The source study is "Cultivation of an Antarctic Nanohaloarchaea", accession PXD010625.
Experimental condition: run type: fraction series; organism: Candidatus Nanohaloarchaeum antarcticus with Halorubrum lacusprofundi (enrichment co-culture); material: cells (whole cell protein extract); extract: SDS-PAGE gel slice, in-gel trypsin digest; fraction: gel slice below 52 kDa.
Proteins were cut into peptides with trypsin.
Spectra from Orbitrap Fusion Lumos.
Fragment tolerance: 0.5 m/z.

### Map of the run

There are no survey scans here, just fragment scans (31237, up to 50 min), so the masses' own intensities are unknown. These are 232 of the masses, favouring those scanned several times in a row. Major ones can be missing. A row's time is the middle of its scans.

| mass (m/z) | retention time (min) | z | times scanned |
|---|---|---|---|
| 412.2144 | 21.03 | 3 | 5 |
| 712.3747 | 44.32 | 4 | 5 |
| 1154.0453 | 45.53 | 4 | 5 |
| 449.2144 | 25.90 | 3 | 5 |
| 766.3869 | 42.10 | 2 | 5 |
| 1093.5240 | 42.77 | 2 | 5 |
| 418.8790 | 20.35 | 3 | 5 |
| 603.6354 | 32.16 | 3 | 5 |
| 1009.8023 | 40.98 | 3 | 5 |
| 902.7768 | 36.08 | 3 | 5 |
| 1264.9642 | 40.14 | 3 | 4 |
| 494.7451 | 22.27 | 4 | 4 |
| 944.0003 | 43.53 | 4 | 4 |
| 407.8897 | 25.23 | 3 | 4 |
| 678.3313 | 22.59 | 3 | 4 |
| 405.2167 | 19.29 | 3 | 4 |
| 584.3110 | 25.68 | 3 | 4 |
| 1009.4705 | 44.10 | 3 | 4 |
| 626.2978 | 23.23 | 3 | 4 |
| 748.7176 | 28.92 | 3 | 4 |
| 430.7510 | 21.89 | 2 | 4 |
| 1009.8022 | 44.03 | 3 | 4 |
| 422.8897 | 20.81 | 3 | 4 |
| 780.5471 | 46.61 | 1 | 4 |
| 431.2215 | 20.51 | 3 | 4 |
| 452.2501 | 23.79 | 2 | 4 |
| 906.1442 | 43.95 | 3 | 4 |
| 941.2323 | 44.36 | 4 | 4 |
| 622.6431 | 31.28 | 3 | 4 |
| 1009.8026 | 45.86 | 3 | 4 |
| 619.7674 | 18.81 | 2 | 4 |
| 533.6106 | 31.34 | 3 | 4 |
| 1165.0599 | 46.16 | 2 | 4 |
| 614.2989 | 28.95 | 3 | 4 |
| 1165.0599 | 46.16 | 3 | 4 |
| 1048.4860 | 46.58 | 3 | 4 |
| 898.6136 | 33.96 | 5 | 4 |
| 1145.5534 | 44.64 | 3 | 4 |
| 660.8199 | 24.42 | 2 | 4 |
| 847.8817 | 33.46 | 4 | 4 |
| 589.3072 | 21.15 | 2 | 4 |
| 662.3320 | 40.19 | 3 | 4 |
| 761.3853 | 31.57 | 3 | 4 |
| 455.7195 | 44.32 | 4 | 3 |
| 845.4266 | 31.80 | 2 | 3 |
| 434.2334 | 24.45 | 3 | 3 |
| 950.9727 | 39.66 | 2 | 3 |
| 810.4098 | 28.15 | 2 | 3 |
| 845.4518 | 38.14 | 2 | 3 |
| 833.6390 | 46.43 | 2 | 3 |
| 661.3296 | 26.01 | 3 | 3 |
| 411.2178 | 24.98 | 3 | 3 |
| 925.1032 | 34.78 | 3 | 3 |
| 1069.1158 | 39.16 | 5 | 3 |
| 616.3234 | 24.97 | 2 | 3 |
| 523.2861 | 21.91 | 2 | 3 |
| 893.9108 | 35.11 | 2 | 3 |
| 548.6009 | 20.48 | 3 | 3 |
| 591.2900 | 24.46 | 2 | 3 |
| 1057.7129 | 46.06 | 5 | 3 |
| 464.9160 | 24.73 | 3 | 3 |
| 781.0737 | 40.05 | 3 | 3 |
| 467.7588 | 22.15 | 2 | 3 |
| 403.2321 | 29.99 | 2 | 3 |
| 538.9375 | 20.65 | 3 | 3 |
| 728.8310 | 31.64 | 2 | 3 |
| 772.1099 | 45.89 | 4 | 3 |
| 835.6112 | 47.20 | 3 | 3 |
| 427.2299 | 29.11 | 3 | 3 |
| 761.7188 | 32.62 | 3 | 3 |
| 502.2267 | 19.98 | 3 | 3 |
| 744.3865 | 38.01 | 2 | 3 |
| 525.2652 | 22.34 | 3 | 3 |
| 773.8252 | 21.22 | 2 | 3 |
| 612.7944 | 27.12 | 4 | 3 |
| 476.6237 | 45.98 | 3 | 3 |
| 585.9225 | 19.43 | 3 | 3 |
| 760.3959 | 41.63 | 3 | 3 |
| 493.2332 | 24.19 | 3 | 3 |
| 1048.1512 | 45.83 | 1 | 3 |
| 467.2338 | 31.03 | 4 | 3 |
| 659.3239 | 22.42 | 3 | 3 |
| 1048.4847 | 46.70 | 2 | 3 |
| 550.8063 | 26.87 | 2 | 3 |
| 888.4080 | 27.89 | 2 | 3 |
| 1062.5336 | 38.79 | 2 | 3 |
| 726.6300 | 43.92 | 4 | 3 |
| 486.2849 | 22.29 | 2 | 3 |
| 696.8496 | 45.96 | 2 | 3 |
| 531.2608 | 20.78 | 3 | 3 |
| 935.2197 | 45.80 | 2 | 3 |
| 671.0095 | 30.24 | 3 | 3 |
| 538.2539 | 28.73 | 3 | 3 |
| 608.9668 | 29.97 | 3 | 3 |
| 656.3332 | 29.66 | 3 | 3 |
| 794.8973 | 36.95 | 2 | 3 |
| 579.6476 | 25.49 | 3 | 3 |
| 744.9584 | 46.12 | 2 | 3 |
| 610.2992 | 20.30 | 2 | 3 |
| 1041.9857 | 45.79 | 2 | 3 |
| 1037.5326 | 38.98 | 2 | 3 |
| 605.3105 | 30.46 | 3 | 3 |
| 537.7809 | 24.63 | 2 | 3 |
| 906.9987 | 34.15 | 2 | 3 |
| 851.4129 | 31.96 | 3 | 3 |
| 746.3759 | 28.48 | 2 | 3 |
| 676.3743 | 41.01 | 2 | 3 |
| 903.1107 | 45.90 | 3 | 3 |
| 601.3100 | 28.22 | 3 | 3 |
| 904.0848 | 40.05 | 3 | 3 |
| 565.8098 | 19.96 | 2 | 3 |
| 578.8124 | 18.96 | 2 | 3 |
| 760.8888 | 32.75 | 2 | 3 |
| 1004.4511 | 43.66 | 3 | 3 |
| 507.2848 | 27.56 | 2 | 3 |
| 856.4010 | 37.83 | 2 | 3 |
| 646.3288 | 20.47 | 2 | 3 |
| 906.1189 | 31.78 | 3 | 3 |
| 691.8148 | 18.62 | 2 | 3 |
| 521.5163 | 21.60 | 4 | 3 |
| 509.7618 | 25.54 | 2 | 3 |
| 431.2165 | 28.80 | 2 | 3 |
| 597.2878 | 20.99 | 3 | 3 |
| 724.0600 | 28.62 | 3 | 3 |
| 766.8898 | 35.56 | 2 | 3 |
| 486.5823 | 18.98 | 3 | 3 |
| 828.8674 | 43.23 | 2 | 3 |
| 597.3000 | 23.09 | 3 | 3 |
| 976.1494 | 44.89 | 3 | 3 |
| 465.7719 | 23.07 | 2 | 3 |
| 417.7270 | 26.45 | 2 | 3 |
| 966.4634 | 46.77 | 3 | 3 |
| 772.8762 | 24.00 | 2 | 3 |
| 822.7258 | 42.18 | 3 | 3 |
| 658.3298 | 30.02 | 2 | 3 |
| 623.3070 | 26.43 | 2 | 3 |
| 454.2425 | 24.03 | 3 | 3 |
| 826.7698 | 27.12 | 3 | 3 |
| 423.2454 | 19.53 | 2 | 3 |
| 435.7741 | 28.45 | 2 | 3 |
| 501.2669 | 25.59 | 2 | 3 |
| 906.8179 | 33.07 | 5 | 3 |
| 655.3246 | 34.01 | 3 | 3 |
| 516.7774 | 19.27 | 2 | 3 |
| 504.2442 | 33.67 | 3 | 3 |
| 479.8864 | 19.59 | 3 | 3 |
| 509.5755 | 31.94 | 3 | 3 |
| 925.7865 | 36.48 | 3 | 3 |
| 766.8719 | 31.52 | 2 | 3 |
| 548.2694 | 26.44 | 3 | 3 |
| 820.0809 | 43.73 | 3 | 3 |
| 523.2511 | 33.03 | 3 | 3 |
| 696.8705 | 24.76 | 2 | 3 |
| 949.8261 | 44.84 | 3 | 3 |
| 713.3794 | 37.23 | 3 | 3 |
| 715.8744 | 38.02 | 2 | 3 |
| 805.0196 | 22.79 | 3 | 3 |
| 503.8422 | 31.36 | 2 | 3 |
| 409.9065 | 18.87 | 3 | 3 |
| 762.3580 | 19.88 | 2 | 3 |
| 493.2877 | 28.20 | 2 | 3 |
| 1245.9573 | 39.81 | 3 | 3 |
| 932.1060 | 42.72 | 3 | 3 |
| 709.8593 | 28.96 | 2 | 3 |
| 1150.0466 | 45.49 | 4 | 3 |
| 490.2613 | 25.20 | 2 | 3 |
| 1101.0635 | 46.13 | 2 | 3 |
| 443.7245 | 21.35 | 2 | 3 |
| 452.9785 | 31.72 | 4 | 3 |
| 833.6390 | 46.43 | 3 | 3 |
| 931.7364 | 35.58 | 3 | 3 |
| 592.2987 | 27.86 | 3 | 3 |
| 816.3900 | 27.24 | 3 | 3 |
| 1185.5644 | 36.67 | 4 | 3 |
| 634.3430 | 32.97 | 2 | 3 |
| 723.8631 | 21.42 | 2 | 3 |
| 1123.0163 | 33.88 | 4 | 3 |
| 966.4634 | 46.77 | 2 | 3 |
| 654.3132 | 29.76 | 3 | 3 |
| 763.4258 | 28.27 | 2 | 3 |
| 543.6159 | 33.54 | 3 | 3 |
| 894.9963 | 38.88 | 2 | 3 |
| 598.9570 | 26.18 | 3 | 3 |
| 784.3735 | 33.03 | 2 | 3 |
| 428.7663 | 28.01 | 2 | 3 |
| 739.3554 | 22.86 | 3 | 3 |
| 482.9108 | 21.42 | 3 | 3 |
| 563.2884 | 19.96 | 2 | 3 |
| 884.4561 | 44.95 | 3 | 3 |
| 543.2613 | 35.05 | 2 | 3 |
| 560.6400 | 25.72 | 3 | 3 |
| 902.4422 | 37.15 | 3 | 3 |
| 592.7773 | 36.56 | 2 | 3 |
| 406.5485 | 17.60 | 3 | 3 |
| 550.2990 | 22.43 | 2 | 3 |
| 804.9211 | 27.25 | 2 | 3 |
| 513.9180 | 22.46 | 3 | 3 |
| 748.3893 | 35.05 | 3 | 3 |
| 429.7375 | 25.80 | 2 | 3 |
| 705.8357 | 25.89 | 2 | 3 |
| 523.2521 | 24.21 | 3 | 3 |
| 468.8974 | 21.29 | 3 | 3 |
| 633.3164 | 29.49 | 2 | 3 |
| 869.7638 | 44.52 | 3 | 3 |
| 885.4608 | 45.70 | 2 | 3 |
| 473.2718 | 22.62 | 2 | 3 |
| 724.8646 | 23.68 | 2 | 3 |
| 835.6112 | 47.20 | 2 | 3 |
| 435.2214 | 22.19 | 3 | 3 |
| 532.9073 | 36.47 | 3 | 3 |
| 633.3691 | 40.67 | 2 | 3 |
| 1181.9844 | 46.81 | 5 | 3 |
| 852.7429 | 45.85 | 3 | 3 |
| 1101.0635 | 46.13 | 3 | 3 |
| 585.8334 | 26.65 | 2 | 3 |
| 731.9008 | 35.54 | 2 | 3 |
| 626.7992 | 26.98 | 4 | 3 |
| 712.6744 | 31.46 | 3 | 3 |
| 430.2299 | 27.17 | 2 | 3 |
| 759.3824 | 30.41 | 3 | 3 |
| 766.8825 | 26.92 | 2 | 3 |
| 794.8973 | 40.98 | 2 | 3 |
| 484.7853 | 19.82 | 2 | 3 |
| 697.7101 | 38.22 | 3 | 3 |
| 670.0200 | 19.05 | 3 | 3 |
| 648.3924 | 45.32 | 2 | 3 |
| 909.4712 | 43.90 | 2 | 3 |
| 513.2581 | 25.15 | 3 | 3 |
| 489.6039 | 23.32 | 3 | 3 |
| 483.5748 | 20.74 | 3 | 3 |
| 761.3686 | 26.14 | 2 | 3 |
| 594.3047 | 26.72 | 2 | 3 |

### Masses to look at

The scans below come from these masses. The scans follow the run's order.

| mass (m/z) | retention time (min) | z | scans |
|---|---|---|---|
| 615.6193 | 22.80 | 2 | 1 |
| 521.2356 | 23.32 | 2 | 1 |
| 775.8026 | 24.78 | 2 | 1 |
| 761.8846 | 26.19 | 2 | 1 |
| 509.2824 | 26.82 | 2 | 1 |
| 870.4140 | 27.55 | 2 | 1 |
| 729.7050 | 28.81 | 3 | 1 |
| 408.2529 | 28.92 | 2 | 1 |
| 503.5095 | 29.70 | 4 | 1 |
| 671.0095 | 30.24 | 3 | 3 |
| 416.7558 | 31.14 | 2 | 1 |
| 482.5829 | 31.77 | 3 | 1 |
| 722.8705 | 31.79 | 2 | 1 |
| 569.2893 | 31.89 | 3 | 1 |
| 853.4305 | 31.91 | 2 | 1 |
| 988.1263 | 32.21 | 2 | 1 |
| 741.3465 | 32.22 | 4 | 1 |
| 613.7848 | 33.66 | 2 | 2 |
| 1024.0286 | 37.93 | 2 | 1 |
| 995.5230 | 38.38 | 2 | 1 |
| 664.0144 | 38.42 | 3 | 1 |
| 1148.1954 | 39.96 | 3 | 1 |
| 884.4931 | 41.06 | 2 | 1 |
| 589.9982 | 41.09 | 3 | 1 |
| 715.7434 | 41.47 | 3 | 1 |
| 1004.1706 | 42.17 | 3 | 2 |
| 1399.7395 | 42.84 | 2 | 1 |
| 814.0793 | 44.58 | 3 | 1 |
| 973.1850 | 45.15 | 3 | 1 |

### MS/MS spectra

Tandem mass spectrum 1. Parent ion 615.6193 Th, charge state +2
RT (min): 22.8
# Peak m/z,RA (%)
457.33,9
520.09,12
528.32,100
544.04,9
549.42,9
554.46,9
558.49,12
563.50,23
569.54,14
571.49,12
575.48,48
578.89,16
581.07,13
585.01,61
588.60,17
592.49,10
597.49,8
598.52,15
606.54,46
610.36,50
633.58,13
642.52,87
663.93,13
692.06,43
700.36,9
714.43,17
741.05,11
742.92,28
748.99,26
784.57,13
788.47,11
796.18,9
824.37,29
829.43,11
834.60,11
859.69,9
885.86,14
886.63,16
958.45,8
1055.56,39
Candidate: unassigned

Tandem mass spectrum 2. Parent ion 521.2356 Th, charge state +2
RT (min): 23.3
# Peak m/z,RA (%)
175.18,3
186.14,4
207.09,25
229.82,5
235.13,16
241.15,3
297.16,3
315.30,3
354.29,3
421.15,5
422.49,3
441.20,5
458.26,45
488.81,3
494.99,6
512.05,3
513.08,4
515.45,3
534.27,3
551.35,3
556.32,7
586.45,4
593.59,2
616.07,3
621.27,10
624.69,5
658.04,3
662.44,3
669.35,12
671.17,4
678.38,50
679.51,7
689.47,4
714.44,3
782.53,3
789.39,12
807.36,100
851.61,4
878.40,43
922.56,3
Candidate: YAEGYPGER
Conf.: 0.99
Assignments: 175.18 -> y1+; 207.09 -> a2+; 229.82 -> y4++; 235.13 -> b2+; 421.15 -> b4+; 441.20 -> y4-NH3+; 458.26 -> y4+; 556.32 -> a5+; 621.27 -> y5+; 678.38 -> y6+; 679.51 -> y6+ isotope; 789.39 -> y7-H2O+; 807.36 -> y7+; 878.40 -> y8+

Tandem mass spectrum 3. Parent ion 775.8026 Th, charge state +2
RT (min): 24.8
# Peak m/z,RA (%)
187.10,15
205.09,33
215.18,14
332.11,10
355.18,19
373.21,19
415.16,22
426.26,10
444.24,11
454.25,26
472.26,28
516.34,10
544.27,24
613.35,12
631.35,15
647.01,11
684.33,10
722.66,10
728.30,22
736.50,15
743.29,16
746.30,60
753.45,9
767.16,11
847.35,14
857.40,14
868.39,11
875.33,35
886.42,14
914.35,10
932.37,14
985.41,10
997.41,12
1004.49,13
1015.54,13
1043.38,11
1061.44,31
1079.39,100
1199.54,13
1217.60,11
Candidate: VDVGTPDSDESDEGE
Conf.: 0.99
Assignments: 187.10 -> a2+ or y2-H2O+; 205.09 -> y2+; 215.18 -> b2+; 444.24 -> a5+; 454.25 -> b5-H2O+; 472.26 -> b5+; 684.33 -> b7+; 753.45 -> b8-H2O+; 767.16 -> p-H2O++; 868.39 -> b9-H2O+; 886.42 -> b9+; 997.41 -> b10-H2O+; 1015.54 -> b10+; 1079.39 -> y10+; 1199.54 -> b12-H2O+; 1217.60 -> b12+

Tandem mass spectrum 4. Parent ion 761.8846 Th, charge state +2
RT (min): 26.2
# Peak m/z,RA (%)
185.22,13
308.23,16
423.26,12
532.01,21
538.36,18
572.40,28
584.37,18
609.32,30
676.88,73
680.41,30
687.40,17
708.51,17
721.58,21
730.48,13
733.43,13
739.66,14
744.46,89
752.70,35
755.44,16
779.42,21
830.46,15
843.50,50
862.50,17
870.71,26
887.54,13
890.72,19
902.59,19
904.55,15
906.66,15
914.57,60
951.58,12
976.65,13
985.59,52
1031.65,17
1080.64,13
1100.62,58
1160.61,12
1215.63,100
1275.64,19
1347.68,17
Candidate: GLHDDAAVGDAVQVR
Conf.: 0.99
Assignments: 308.23 -> b3+; 423.26 -> b4+; 538.36 -> b5+; 572.40 -> y5+; 609.32 -> b6+; 676.88 -> y13++; 680.41 -> b7+; 687.40 -> y6+; 733.43 -> y14++; 744.46 -> y7+; 752.70 -> p-H2O++; 779.42 -> b8+; 843.50 -> y8+; 914.57 -> y9+; 951.58 -> b10+; 985.59 -> y10+; 1100.62 -> y11+; 1215.63 -> y12+

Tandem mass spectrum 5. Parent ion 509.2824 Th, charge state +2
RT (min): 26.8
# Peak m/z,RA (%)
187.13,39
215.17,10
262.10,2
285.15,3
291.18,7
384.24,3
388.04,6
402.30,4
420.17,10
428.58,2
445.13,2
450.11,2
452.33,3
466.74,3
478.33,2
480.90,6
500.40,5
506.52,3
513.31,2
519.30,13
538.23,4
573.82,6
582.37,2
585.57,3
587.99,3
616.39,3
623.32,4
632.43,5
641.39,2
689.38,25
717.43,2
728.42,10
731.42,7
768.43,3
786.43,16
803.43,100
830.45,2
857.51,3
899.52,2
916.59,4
Candidate: TLNGLVESGK
Conf.: 0.99
Assignments: 187.13 -> a2+; 215.17 -> b2+; 291.18 -> y3+; 420.17 -> y4+; 500.40 -> p-H2O++; 519.30 -> y5+; 632.43 -> y6+; 689.38 -> y7+; 786.43 -> y8-NH3+ or a8+; 803.43 -> y8+; 899.52 -> y9-NH3+; 916.59 -> y9+

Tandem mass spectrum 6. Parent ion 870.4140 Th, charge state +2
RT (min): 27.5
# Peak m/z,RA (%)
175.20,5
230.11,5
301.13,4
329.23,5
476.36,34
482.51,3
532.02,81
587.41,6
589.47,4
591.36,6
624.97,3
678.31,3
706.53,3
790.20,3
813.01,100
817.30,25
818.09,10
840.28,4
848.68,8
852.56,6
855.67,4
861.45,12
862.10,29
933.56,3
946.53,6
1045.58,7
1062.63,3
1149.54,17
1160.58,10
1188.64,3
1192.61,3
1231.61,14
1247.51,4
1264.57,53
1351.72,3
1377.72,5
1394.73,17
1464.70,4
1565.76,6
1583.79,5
Candidate: DGGVYADVRSEDLSTR
Conf.: 0.99
Assignments: 175.20 -> y1+; 230.11 -> b3+; 301.13 -> a4+; 329.23 -> b4+; 476.36 -> y4+; 482.51 -> y8++; 532.02 -> y9++; 589.47 -> y10++; 591.36 -> y5+; 624.97 -> y11++; 678.31 -> b7+; 706.53 -> y12++; 813.01 -> y15++; 861.45 -> p-H2O++; 933.56 -> b9+; 946.53 -> y8-NH3+; 1045.58 -> y9-NH3+; 1062.63 -> y9+; 1149.54 -> b11+; 1160.58 -> y10-NH3+; 1231.61 -> y11-NH3+; 1247.51 -> b12-NH3+; 1264.57 -> b12+; 1377.72 -> b13+; 1394.73 -> y12-NH3+; 1464.70 -> b14+; 1565.76 -> b15+

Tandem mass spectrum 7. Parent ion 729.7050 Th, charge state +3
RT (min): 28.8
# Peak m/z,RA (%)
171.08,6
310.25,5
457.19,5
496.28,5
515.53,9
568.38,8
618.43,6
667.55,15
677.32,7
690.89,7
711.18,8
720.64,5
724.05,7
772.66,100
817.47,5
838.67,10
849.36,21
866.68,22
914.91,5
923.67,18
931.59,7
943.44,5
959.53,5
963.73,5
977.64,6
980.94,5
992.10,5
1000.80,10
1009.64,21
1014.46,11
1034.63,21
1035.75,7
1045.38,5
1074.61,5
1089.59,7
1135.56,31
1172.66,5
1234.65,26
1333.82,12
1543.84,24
Candidate: VAGNNGMPIVVTGKGDTMQAAR
Conf.: 0.99
Assignments: 171.08 -> b2+; 496.28 -> b6-NH3+; 515.53 -> y15+++; 667.55 -> y13++; 677.32 -> y6+; 772.66 -> y15++; 849.36 -> y8+; 866.68 -> y17++; 923.67 -> y18++; 959.53 -> y9-H2O+; 977.64 -> y9+; 1034.63 -> y10+ or b11-H2O+; 1135.56 -> y11+; 1234.65 -> y12+; 1333.82 -> y13+; 1543.84 -> y15+

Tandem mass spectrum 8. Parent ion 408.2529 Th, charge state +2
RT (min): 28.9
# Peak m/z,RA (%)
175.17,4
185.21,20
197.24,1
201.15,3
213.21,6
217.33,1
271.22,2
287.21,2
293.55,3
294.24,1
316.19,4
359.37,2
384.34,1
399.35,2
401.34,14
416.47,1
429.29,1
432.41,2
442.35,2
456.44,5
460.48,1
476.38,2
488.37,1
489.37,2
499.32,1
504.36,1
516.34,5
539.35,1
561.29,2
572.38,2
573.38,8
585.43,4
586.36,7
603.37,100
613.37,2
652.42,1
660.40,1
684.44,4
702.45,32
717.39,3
Candidate: IVSDLIR
Conf.: 0.99
Assignments: 175.17 -> y1+; 185.21 -> a2+; 213.21 -> b2+; 271.22 -> y2-NH3+; 401.34 -> y3+; 516.34 -> y4+; 585.43 -> y5-H2O+; 586.36 -> y5-NH3+; 603.37 -> y5+; 684.44 -> y6-H2O+; 702.45 -> y6+

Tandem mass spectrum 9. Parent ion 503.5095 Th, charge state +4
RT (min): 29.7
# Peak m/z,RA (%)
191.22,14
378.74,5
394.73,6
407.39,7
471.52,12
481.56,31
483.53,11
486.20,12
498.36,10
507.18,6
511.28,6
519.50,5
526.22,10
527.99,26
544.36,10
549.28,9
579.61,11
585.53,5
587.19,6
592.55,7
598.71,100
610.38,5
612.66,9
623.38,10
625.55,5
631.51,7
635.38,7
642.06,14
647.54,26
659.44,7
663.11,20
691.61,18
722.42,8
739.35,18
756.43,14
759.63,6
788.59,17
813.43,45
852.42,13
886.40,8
Candidate: AFGC[Carbamidomethyl]GHVLDIKGPDGQLAR
Conf.: 0.99
Assignments: 191.22 -> a2+; 378.74 -> y7++; 407.39 -> y8++; 471.52 -> y9++; 507.18 -> y14+++; 526.22 -> y15+++ or y5-H2O+; 527.99 -> y10++; 544.36 -> y5+; 579.61 -> y16+++; 585.53 -> y11++; 598.71 -> y17+++; 642.06 -> y12++; 647.54 -> y18+++; 659.44 -> y6+; 691.61 -> y13++; 739.35 -> y7-NH3+; 756.43 -> y7+; 788.59 -> y15++; 813.43 -> y8+

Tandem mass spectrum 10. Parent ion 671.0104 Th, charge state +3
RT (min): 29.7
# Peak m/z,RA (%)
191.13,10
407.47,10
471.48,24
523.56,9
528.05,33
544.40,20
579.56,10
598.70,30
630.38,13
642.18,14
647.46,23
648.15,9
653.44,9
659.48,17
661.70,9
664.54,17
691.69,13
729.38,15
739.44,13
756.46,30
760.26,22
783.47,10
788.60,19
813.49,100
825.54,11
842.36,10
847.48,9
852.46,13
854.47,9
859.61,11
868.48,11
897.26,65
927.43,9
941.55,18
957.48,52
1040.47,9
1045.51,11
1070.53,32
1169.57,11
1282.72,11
Same neutral mass as scan 9, in a different charge state and at about the same time. Recurring here: scan 9's y9++, y10++, y12++, y13++, y15++, y16+++, y17+++ and y18+++.
Candidate: AFGC[Carbamidomethyl]GHVLDIKGPDGQLAR
Conf.: 0.99
Assignments: 191.13 -> a2+; 407.47 -> y8++; 471.48 -> y9++; 528.05 -> y10++; 544.40 -> y5+; 579.56 -> y16+++; 598.70 -> y17+++; 630.38 -> b6+; 642.18 -> y12++; 647.46 -> y18+++; 659.48 -> y6+; 691.69 -> y13++; 729.38 -> b7+; 739.44 -> y7-NH3+; 756.46 -> y7+; 760.26 -> y14++; 788.60 -> y15++; 813.49 -> y8+; 842.36 -> b8+; 859.61 -> y16-H2O++; 868.48 -> y16++; 897.26 -> y17++; 941.55 -> y9+; 957.48 -> b9+; 1070.53 -> b10+; 1169.57 -> y11+; 1282.72 -> y12+

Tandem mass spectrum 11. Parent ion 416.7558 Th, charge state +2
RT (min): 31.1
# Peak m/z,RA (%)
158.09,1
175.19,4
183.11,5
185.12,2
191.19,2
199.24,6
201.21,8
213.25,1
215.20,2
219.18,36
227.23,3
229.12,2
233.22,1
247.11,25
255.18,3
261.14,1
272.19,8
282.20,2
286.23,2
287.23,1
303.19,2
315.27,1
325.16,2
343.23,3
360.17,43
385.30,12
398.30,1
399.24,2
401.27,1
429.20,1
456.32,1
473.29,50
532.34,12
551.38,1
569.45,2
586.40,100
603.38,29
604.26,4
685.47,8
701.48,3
Candidate: FVIIGAGR
Conf.: 0.99
Assignments: 175.19 -> y1+; 219.18 -> a2+; 229.12 -> b2-H2O+; 247.11 -> b2+; 360.17 -> y4+; 473.29 -> y5+; 586.40 -> y6+; 685.47 -> y7+

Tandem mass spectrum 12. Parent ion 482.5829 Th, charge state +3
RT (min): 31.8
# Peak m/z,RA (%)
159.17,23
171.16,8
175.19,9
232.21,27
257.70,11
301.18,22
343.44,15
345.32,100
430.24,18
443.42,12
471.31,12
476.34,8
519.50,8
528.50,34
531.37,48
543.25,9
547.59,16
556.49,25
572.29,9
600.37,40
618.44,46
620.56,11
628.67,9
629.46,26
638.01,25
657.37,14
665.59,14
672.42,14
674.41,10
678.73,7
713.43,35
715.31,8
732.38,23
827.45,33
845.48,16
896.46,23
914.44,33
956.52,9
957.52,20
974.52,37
Candidate: AVHYELNSWLGR at M+1
Conf.: 0.99
Assignments: 159.17 -> imm W; 171.16 -> b2+; 175.19 -> y1+; 232.21 -> y2+; 345.32 -> y3+; 471.31 -> b4+; 476.34 -> p-H2O+++; 531.37 -> y4+; 600.37 -> b5+; 618.44 -> y5+; 638.01 -> y10++; 713.43 -> b6+; 732.38 -> y6+; 827.45 -> b7+; 845.48 -> y7+; 896.46 -> b8-H2O+; 914.44 -> b8+; 956.52 -> y8-H2O+; 957.52 -> y8-NH3+; 974.52 -> y8+

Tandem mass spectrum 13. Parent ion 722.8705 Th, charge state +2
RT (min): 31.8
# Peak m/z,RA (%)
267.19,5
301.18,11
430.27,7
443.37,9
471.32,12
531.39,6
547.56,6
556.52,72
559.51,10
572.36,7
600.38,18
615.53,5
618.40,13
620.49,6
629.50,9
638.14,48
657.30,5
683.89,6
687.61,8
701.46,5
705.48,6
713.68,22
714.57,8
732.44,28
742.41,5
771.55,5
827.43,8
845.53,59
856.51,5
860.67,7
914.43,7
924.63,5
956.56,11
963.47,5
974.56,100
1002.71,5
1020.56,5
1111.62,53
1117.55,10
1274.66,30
Candidate: AVHYELNSWLGR
Conf.: 0.95
Also possible: AVYHELNSWLGR (0.05)
Assignments under the best match: 443.37 -> a4+; 471.32 -> b4+; 531.39 -> y4+; 572.36 -> a5+; 600.38 -> b5+; 618.40 -> y5+; 638.14 -> y10++; 687.61 -> y11++; 713.68 -> p-H2O++; 732.44 -> y6+; 827.43 -> b7+; 845.53 -> y7+; 914.43 -> b8+; 956.56 -> y8-H2O+; 974.56 -> y8+; 1274.66 -> y10+

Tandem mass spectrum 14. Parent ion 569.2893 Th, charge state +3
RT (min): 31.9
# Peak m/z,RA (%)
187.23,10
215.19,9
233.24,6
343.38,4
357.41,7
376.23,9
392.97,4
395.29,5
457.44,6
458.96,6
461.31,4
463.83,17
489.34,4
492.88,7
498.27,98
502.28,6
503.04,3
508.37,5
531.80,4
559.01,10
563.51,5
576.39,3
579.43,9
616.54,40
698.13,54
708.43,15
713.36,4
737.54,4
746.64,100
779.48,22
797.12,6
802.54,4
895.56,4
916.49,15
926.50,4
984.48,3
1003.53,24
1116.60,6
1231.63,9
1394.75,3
Candidate: LTPYDISHAEALGYR
Conf.: 0.99
Assignments: 187.23 -> a2+; 215.19 -> b2+; 395.29 -> y3+; 458.96 -> y8++; 498.27 -> y13+++; 502.28 -> y9++; 508.37 -> y4+; 531.80 -> y14+++; 559.01 -> y10++; 563.51 -> p-H2O+++; 579.43 -> y5+; 616.54 -> y11++; 698.13 -> y12++; 708.43 -> y6+; 737.54 -> y13-H2O++; 746.64 -> y13++; 779.48 -> y7+; 797.12 -> y14++; 916.49 -> y8+; 1003.53 -> y9+; 1116.60 -> y10+; 1231.63 -> y11+; 1394.75 -> y12+

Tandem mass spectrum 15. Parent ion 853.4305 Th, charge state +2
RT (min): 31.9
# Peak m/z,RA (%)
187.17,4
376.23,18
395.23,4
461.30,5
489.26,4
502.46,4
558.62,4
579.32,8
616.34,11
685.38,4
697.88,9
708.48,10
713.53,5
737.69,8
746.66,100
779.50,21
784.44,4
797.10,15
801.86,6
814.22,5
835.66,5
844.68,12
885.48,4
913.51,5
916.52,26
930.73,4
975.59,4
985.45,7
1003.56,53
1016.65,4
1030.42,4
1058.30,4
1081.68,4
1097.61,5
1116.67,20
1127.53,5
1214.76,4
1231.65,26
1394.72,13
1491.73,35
The same neutral mass as scan 14, at another charge and at about the same time. Shared peaks include scan 14's y9++, y10+, y11+, y11++, y12+, y12++, y13++ and y14++.
Candidate: LTPYDISHAEALGYR
Conf.: 0.99
Assignments: 187.17 -> a2+; 395.23 -> y3+; 502.46 -> y9++; 579.32 -> y5+; 616.34 -> y11++; 685.38 -> b6-H2O+; 697.88 -> y12++; 708.48 -> y6+; 746.66 -> y13++; 779.50 -> y7+; 797.10 -> y14++; 844.68 -> p-H2O++; 916.52 -> y8+; 985.45 -> y9-H2O+; 1003.56 -> y9+; 1116.67 -> y10+; 1127.53 -> b10+; 1214.76 -> y11-NH3+; 1231.65 -> y11+; 1394.72 -> y12+; 1491.73 -> y13+

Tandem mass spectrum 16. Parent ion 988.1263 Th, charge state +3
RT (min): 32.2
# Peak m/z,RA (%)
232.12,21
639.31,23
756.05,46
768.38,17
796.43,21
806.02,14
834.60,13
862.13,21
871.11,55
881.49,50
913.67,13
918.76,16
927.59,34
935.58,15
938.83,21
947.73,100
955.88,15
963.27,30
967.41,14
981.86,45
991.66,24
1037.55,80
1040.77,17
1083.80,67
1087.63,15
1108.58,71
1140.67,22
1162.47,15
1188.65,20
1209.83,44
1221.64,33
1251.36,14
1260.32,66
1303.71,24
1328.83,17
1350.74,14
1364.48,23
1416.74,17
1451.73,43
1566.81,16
Candidate: AYAHTHDTRDAGVDTELAGVLEYEDGR at M+1
Conf.: 0.99
Assignments: 232.12 -> y2+; 639.31 -> y5+; 756.05 -> b14++; 768.38 -> y6+; 796.43 -> b7+; 862.13 -> y16++ or b16-H2O++; 871.11 -> b16++; 881.49 -> y7+; 927.59 -> b17++; 963.27 -> b18++; 981.86 -> p-H2O+++; 991.66 -> b19++; 1037.55 -> y9+; 1083.80 -> y20++; 1108.58 -> y10+; 1162.47 -> b22++; 1209.83 -> y22++; 1221.64 -> y11+; 1251.36 -> y23-H2O++; 1260.32 -> y23++; 1328.83 -> y24++; 1350.74 -> y12+; 1364.48 -> y25++; 1451.73 -> y13+; 1566.81 -> y14+

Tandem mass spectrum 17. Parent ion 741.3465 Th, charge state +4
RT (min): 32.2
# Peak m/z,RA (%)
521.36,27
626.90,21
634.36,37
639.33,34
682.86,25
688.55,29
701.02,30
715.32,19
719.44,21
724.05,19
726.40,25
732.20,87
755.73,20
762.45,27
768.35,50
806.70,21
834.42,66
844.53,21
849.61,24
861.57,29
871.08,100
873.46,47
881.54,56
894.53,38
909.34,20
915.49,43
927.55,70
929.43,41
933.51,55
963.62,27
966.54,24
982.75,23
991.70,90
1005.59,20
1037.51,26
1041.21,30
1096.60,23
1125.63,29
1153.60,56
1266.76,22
Candidate: AYAHTHDTRDAGVDTELAGVLEYEDGR at M+1
Conf.: 0.99
Assignments: 639.33 -> y5+; 726.40 -> y13++; 732.20 -> b21+++; 768.35 -> y6+; 806.70 -> b15++ or y22+++; 871.08 -> b16++; 881.54 -> y7+; 927.55 -> b17++; 982.75 -> b19-H2O++; 991.70 -> b19++; 1037.51 -> y9+; 1041.21 -> b20++

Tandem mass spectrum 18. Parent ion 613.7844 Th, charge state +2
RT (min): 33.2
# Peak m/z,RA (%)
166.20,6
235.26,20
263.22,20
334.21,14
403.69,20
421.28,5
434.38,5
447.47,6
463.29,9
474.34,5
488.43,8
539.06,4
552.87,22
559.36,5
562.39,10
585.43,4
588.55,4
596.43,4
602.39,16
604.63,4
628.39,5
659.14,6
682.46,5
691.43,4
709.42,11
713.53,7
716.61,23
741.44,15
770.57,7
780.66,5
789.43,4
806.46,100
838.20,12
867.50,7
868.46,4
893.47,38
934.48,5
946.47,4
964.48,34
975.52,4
Candidate: DFASPFVC[Carbamidomethyl]GAR
Conf.: 0.99
Assignments: 235.26 -> a2+; 263.22 -> b2+; 334.21 -> b3+; 403.69 -> y7++; 421.28 -> b4+; 447.47 -> y8++; 463.29 -> y4+; 562.39 -> y5+; 691.43 -> y6-H2O+; 709.42 -> y6+; 789.43 -> y7-NH3+; 806.46 -> y7+; 893.47 -> y8+; 946.47 -> y9-H2O+; 964.48 -> y9+

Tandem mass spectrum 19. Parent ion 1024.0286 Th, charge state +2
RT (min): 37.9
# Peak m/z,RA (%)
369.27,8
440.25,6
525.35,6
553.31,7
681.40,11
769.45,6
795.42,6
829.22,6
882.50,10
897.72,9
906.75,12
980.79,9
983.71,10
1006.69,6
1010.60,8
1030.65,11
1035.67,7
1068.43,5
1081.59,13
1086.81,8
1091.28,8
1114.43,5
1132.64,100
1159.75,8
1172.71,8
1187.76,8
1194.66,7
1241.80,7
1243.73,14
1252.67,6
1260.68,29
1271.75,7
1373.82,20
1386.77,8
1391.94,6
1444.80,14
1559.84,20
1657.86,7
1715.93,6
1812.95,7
Candidate: AYPGVDALQPE[Carbamidomethyl]TDVVFLR
Conf.: 0.40
Also possible: AYPGVDALQPETD[Carbamidomethyl]VVFLR (0.30); none of these (0.30)
Assignments under the best match: 769.45 -> b8-H2O+; 1035.67 -> y8+; 1132.64 -> y9+; 1243.73 -> y10-NH3+; 1260.68 -> y10+; 1271.75 -> a12+; 1373.82 -> y11+; 1386.77 -> a13+; 1444.80 -> y12+; 1559.84 -> y13+; 1715.93 -> y15+; 1812.95 -> y16+

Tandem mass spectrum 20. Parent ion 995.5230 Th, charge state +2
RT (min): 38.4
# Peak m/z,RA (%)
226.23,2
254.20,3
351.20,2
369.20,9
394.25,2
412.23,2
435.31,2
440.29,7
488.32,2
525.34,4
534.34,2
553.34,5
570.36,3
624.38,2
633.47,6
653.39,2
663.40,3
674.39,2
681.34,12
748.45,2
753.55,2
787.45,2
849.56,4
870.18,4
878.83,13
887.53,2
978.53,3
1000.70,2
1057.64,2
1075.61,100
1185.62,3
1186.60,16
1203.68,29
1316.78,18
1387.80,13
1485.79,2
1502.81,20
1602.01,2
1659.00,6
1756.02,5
Candidate: AYPGVDALQPETDVVFLR
Conf.: 0.90
Assignments: 435.31 -> y3+; 488.32 -> b5+; 534.34 -> y4+; 633.47 -> y5+; 674.39 -> b7+; 748.45 -> y6+; 787.45 -> b8+; 849.56 -> y7+; 878.83 -> y16++; 978.53 -> y8+; 1057.64 -> y9-H2O+; 1075.61 -> y9+; 1185.62 -> y10-H2O+; 1186.60 -> y10-NH3+; 1203.68 -> y10+; 1316.78 -> y11+; 1387.80 -> y12+; 1485.79 -> y13-NH3+; 1502.81 -> y13+; 1602.01 -> y14+; 1659.00 -> y15+; 1756.02 -> y16+

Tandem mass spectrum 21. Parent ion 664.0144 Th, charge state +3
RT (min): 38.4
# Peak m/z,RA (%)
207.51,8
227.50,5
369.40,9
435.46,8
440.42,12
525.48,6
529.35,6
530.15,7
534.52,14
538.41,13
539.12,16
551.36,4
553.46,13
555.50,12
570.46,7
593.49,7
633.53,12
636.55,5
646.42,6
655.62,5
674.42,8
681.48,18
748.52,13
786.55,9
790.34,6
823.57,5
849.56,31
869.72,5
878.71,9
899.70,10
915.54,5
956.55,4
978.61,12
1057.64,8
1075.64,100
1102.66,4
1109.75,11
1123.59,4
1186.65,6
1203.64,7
Same neutral mass as scan 20, in a different charge state and at about the same time. The peaks in common include scan 20's y4+, y5+, y6+, y7+, y8+, y9+, y10+ and y16++.
Candidate: AYPGVDALQPETDVVFLR
Conf.: 0.99
Assignments: 435.46 -> y3+; 529.35 -> y9-H2O++; 534.52 -> y4+; 538.41 -> y9++; 593.49 -> y10-H2O++; 633.53 -> y5+; 646.42 -> a7+; 674.42 -> b7+; 748.52 -> y6+; 849.56 -> y7+; 869.72 -> y16-H2O++; 878.71 -> y16++; 899.70 -> b17-H2O++; 915.54 -> b9+; 978.61 -> y8+; 1057.64 -> y9-H2O+; 1075.64 -> y9+; 1123.59 -> b11-H2O+; 1186.65 -> y10-NH3+; 1203.64 -> y10+

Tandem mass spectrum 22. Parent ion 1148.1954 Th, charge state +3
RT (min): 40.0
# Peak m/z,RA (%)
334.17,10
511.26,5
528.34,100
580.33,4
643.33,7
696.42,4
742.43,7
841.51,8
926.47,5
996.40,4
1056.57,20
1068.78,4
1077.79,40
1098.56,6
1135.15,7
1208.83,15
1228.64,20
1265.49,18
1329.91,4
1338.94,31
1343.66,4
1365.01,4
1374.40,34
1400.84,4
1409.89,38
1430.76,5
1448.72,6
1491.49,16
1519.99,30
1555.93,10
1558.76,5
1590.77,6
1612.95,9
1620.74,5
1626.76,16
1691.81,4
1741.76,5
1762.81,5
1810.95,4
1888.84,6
Candidate: FADAGYAAFLFDYREFGASDGDSQVVDPAGQR
Conf.: 0.99
Assignments: 334.17 -> b3+; 511.26 -> y5-NH3+; 528.34 -> y5+; 643.33 -> y6+; 696.42 -> b7+; 742.43 -> y7+; 841.51 -> y8+; 996.40 -> y19++; 1056.57 -> y10+; 1077.79 -> y20++; 1135.15 -> y21++; 1208.83 -> y22++; 1228.64 -> y12+; 1265.49 -> y23++; 1338.94 -> y24++; 1343.66 -> y13+; 1374.40 -> y25++; 1409.89 -> y26++; 1430.76 -> y14+; 1491.49 -> y27++; 1519.99 -> y28++; 1558.76 -> y16+; 1590.77 -> b14-H2O+; 1612.95 -> y30++

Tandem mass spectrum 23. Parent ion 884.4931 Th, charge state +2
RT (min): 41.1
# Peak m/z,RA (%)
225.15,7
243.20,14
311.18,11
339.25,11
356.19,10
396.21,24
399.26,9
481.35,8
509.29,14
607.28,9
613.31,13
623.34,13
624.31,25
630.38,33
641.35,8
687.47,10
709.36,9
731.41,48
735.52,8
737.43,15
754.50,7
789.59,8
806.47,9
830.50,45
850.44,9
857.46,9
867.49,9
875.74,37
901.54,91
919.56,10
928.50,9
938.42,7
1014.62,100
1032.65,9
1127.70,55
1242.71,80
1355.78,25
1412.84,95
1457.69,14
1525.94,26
Candidate: QNIGLDILAVTPNMIR
Conf.: 0.99
Assignments: 225.15 -> b2-H2O+; 243.20 -> b2+; 339.25 -> b3-NH3+; 356.19 -> b3+; 396.21 -> b4-NH3+; 509.29 -> b5-NH3+; 613.31 -> y5-NH3+ or a6+; 623.34 -> b6-H2O+; 624.31 -> b6-NH3+; 630.38 -> y5+; 641.35 -> b6+; 731.41 -> y6+; 737.43 -> b7-NH3+; 754.50 -> b7+; 830.50 -> y7+; 850.44 -> b8-NH3+; 867.49 -> b8+; 875.74 -> p-H2O++; 901.54 -> y8+; 938.42 -> b9+; 1014.62 -> y9+; 1127.70 -> y10+; 1242.71 -> y11+; 1355.78 -> y12+; 1412.84 -> y13+; 1525.94 -> y14+

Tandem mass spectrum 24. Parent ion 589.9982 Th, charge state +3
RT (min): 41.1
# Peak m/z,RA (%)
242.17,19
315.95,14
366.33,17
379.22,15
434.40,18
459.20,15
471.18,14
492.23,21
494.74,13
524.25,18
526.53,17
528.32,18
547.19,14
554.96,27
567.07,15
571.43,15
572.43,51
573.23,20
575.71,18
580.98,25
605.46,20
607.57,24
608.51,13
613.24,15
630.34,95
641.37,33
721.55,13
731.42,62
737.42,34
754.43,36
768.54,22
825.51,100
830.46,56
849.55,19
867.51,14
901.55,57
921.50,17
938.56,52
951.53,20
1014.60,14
Same neutral mass as scan 23, at another charge and at about the same time. The peaks in common include that scan's b7+, b8+, b9+, y5+, y6+, y7+, y8+ and y9+.
Candidate: QNIGLDILAVTPNMIR
Conf.: 0.90
Assignments: 315.95 -> y5++; 366.33 -> y6++; 434.40 -> b8++; 630.34 -> y5+; 641.37 -> b6+; 731.42 -> y6+; 737.42 -> b7-NH3+; 754.43 -> b7+; 830.46 -> y7+; 849.55 -> b8-H2O+; 867.51 -> b8+; 901.55 -> y8+; 921.50 -> b9-NH3+; 938.56 -> b9+; 1014.60 -> y9+

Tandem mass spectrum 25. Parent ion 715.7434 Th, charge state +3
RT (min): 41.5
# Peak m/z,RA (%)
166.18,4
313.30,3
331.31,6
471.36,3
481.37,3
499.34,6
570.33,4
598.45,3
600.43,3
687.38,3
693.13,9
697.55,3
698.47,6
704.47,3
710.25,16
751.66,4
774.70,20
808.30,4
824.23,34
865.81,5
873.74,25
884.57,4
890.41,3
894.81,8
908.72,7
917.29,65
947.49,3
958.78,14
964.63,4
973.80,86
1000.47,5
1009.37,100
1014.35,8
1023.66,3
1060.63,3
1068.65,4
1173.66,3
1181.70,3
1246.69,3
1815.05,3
Candidate: KALSVVYWLLANEVLDRR
Conf.: 0.99
Assignments: 166.18 -> y2++; 331.31 -> y2+; 471.36 -> a5+; 481.37 -> b5-H2O+; 499.34 -> b5+; 570.33 -> a6+; 598.45 -> b6+; 693.13 -> y11++; 774.70 -> y12++; 824.23 -> y13++; 873.74 -> y14++; 884.57 -> y7-NH3+; 917.29 -> y15++; 947.49 -> b8+; 964.63 -> y16-H2O++; 973.80 -> y16++; 1009.37 -> y17++; 1060.63 -> b9+; 1068.65 -> y9-NH3+; 1173.66 -> b10+; 1181.70 -> y10-NH3+; 1815.05 -> b16+

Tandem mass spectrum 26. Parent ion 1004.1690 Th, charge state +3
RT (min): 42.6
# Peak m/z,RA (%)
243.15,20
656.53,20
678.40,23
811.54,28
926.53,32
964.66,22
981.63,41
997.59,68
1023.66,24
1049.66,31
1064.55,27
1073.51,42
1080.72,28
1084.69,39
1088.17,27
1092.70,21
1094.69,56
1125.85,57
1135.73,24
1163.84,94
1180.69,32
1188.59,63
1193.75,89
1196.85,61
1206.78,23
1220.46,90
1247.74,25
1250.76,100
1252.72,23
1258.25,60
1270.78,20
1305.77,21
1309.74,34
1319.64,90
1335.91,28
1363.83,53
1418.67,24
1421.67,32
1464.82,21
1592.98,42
Candidate: AVLESPRIDLVGINDVMDFDDMAYLAK
Conf.: 0.90
Assignments: 678.40 -> y6-H2O+; 811.54 -> y7+; 926.53 -> y8+; 964.66 -> b9-NH3+; 981.63 -> b9+; 1073.51 -> y9+; 1094.69 -> b10+; 1188.59 -> y10+; 1193.75 -> b11+; 1250.76 -> b12+; 1319.64 -> y11+; 1363.83 -> b13+; 1418.67 -> y12+; 1592.98 -> b15+

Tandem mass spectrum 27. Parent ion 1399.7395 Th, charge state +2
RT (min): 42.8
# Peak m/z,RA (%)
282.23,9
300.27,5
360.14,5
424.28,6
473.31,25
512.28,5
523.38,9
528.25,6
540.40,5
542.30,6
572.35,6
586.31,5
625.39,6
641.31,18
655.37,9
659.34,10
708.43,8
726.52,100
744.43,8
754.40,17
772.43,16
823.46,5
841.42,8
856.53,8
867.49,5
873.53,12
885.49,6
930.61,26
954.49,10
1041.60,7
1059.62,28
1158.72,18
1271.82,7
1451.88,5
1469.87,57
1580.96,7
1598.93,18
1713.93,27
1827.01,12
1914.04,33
Candidate: ISVIDDEISLDEPTLVEGFPGVGLVGK
Conf.: 0.99
Assignments: 282.23 -> b3-H2O+; 300.27 -> b3+; 473.31 -> y5+; 528.25 -> b5+; 572.35 -> y6+; 625.39 -> b6-H2O+; 708.43 -> y8-H2O+; 726.52 -> y8+; 744.43 -> a7+; 754.40 -> b7-H2O+; 772.43 -> b7+; 856.53 -> y9-NH3+; 867.49 -> b8-H2O+; 873.53 -> y9+; 885.49 -> b8+; 930.61 -> y10+; 954.49 -> b9-H2O+; 1041.60 -> y11-H2O+; 1059.62 -> y11+; 1158.72 -> y12+; 1271.82 -> y13+; 1451.88 -> y15-H2O+; 1469.87 -> y15+; 1580.96 -> y16-H2O+; 1598.93 -> y16+; 1713.93 -> y17+; 1827.01 -> y18+; 1914.04 -> y19+

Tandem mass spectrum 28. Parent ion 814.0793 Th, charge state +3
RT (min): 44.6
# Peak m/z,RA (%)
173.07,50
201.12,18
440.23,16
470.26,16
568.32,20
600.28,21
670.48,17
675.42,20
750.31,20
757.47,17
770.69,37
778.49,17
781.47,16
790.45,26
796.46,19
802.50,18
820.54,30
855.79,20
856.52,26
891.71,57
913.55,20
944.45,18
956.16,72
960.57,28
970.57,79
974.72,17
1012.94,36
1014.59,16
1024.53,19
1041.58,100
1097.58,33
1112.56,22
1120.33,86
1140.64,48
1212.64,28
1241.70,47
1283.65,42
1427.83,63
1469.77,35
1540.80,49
Candidate: none found

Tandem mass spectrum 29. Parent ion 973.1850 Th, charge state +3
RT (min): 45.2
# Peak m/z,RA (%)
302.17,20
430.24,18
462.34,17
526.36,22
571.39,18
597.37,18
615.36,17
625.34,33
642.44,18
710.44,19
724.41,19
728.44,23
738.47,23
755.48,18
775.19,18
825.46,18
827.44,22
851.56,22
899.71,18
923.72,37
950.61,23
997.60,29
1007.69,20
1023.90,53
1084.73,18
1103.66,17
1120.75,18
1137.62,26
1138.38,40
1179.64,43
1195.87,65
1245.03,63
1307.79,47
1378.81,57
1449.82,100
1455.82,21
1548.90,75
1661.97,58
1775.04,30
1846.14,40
Candidate: GADGEVDEVTVALLVAAKNDVLLYDISK
Conf.: 0.99
Assignments: 430.24 -> b5+; 462.34 -> y4+; 625.34 -> y5+; 738.47 -> y6+; 775.19 -> y14++; 851.56 -> y7+; 923.72 -> y17++; 950.61 -> y8+; 1023.90 -> y19++; 1137.62 -> y21++; 1179.64 -> y10+; 1245.03 -> y23++; 1307.79 -> y11+; 1378.81 -> y12+; 1449.82 -> y13+; 1548.90 -> y14+; 1661.97 -> y15+; 1775.04 -> y16+; 1846.14 -> y17+

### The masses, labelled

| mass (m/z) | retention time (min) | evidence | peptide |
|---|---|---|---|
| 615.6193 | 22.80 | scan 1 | no label |
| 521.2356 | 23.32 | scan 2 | YAEGYPGER |
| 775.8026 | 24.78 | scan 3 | VDVGTPDSDESDEGE |
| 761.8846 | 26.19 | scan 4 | GLHDDAAVGDAVQVR |
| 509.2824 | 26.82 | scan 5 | TLNGLVESGK |
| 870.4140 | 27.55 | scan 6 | DGGVYADVRSEDLSTR |
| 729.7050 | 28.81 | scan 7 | VAGNNGMPIVVTGKGDTMQAAR |
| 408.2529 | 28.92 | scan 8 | IVSDLIR |
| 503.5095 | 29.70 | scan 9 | AFGC[Carbamidomethyl]GHVLDIKGPDGQLAR |
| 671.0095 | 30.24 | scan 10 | AFGC[Carbamidomethyl]GHVLDIKGPDGQLAR |
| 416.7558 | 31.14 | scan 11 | FVIIGAGR |
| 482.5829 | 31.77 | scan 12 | AVHYELNSWLGR at M+1 |
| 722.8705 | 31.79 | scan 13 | AVHYELNSWLGR |
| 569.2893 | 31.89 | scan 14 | LTPYDISHAEALGYR |
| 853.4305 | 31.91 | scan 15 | LTPYDISHAEALGYR |
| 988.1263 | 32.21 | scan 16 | AYAHTHDTRDAGVDTELAGVLEYEDGR at M+1 |
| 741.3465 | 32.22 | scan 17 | AYAHTHDTRDAGVDTELAGVLEYEDGR at M+1 |
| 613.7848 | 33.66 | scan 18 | DFASPFVC[Carbamidomethyl]GAR |
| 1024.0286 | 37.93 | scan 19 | AYPGVDALQPE[Carbamidomethyl]TDVVFLR (only a guess) |
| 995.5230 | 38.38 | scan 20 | AYPGVDALQPETDVVFLR |
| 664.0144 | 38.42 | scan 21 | AYPGVDALQPETDVVFLR |
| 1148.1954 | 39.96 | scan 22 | FADAGYAAFLFDYREFGASDGDSQVVDPAGQR |
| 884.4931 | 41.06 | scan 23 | QNIGLDILAVTPNMIR |
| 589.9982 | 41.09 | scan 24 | QNIGLDILAVTPNMIR |
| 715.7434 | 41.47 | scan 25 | KALSVVYWLLANEVLDRR |
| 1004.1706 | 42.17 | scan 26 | AVLESPRIDLVGINDVMDFDDMAYLAK |
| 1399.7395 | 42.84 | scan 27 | ISVIDDEISLDEPTLVEGFPGVGLVGK |
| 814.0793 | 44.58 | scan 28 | no label |
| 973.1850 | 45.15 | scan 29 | GADGEVDEVTVALLVAAKNDVLLYDISK |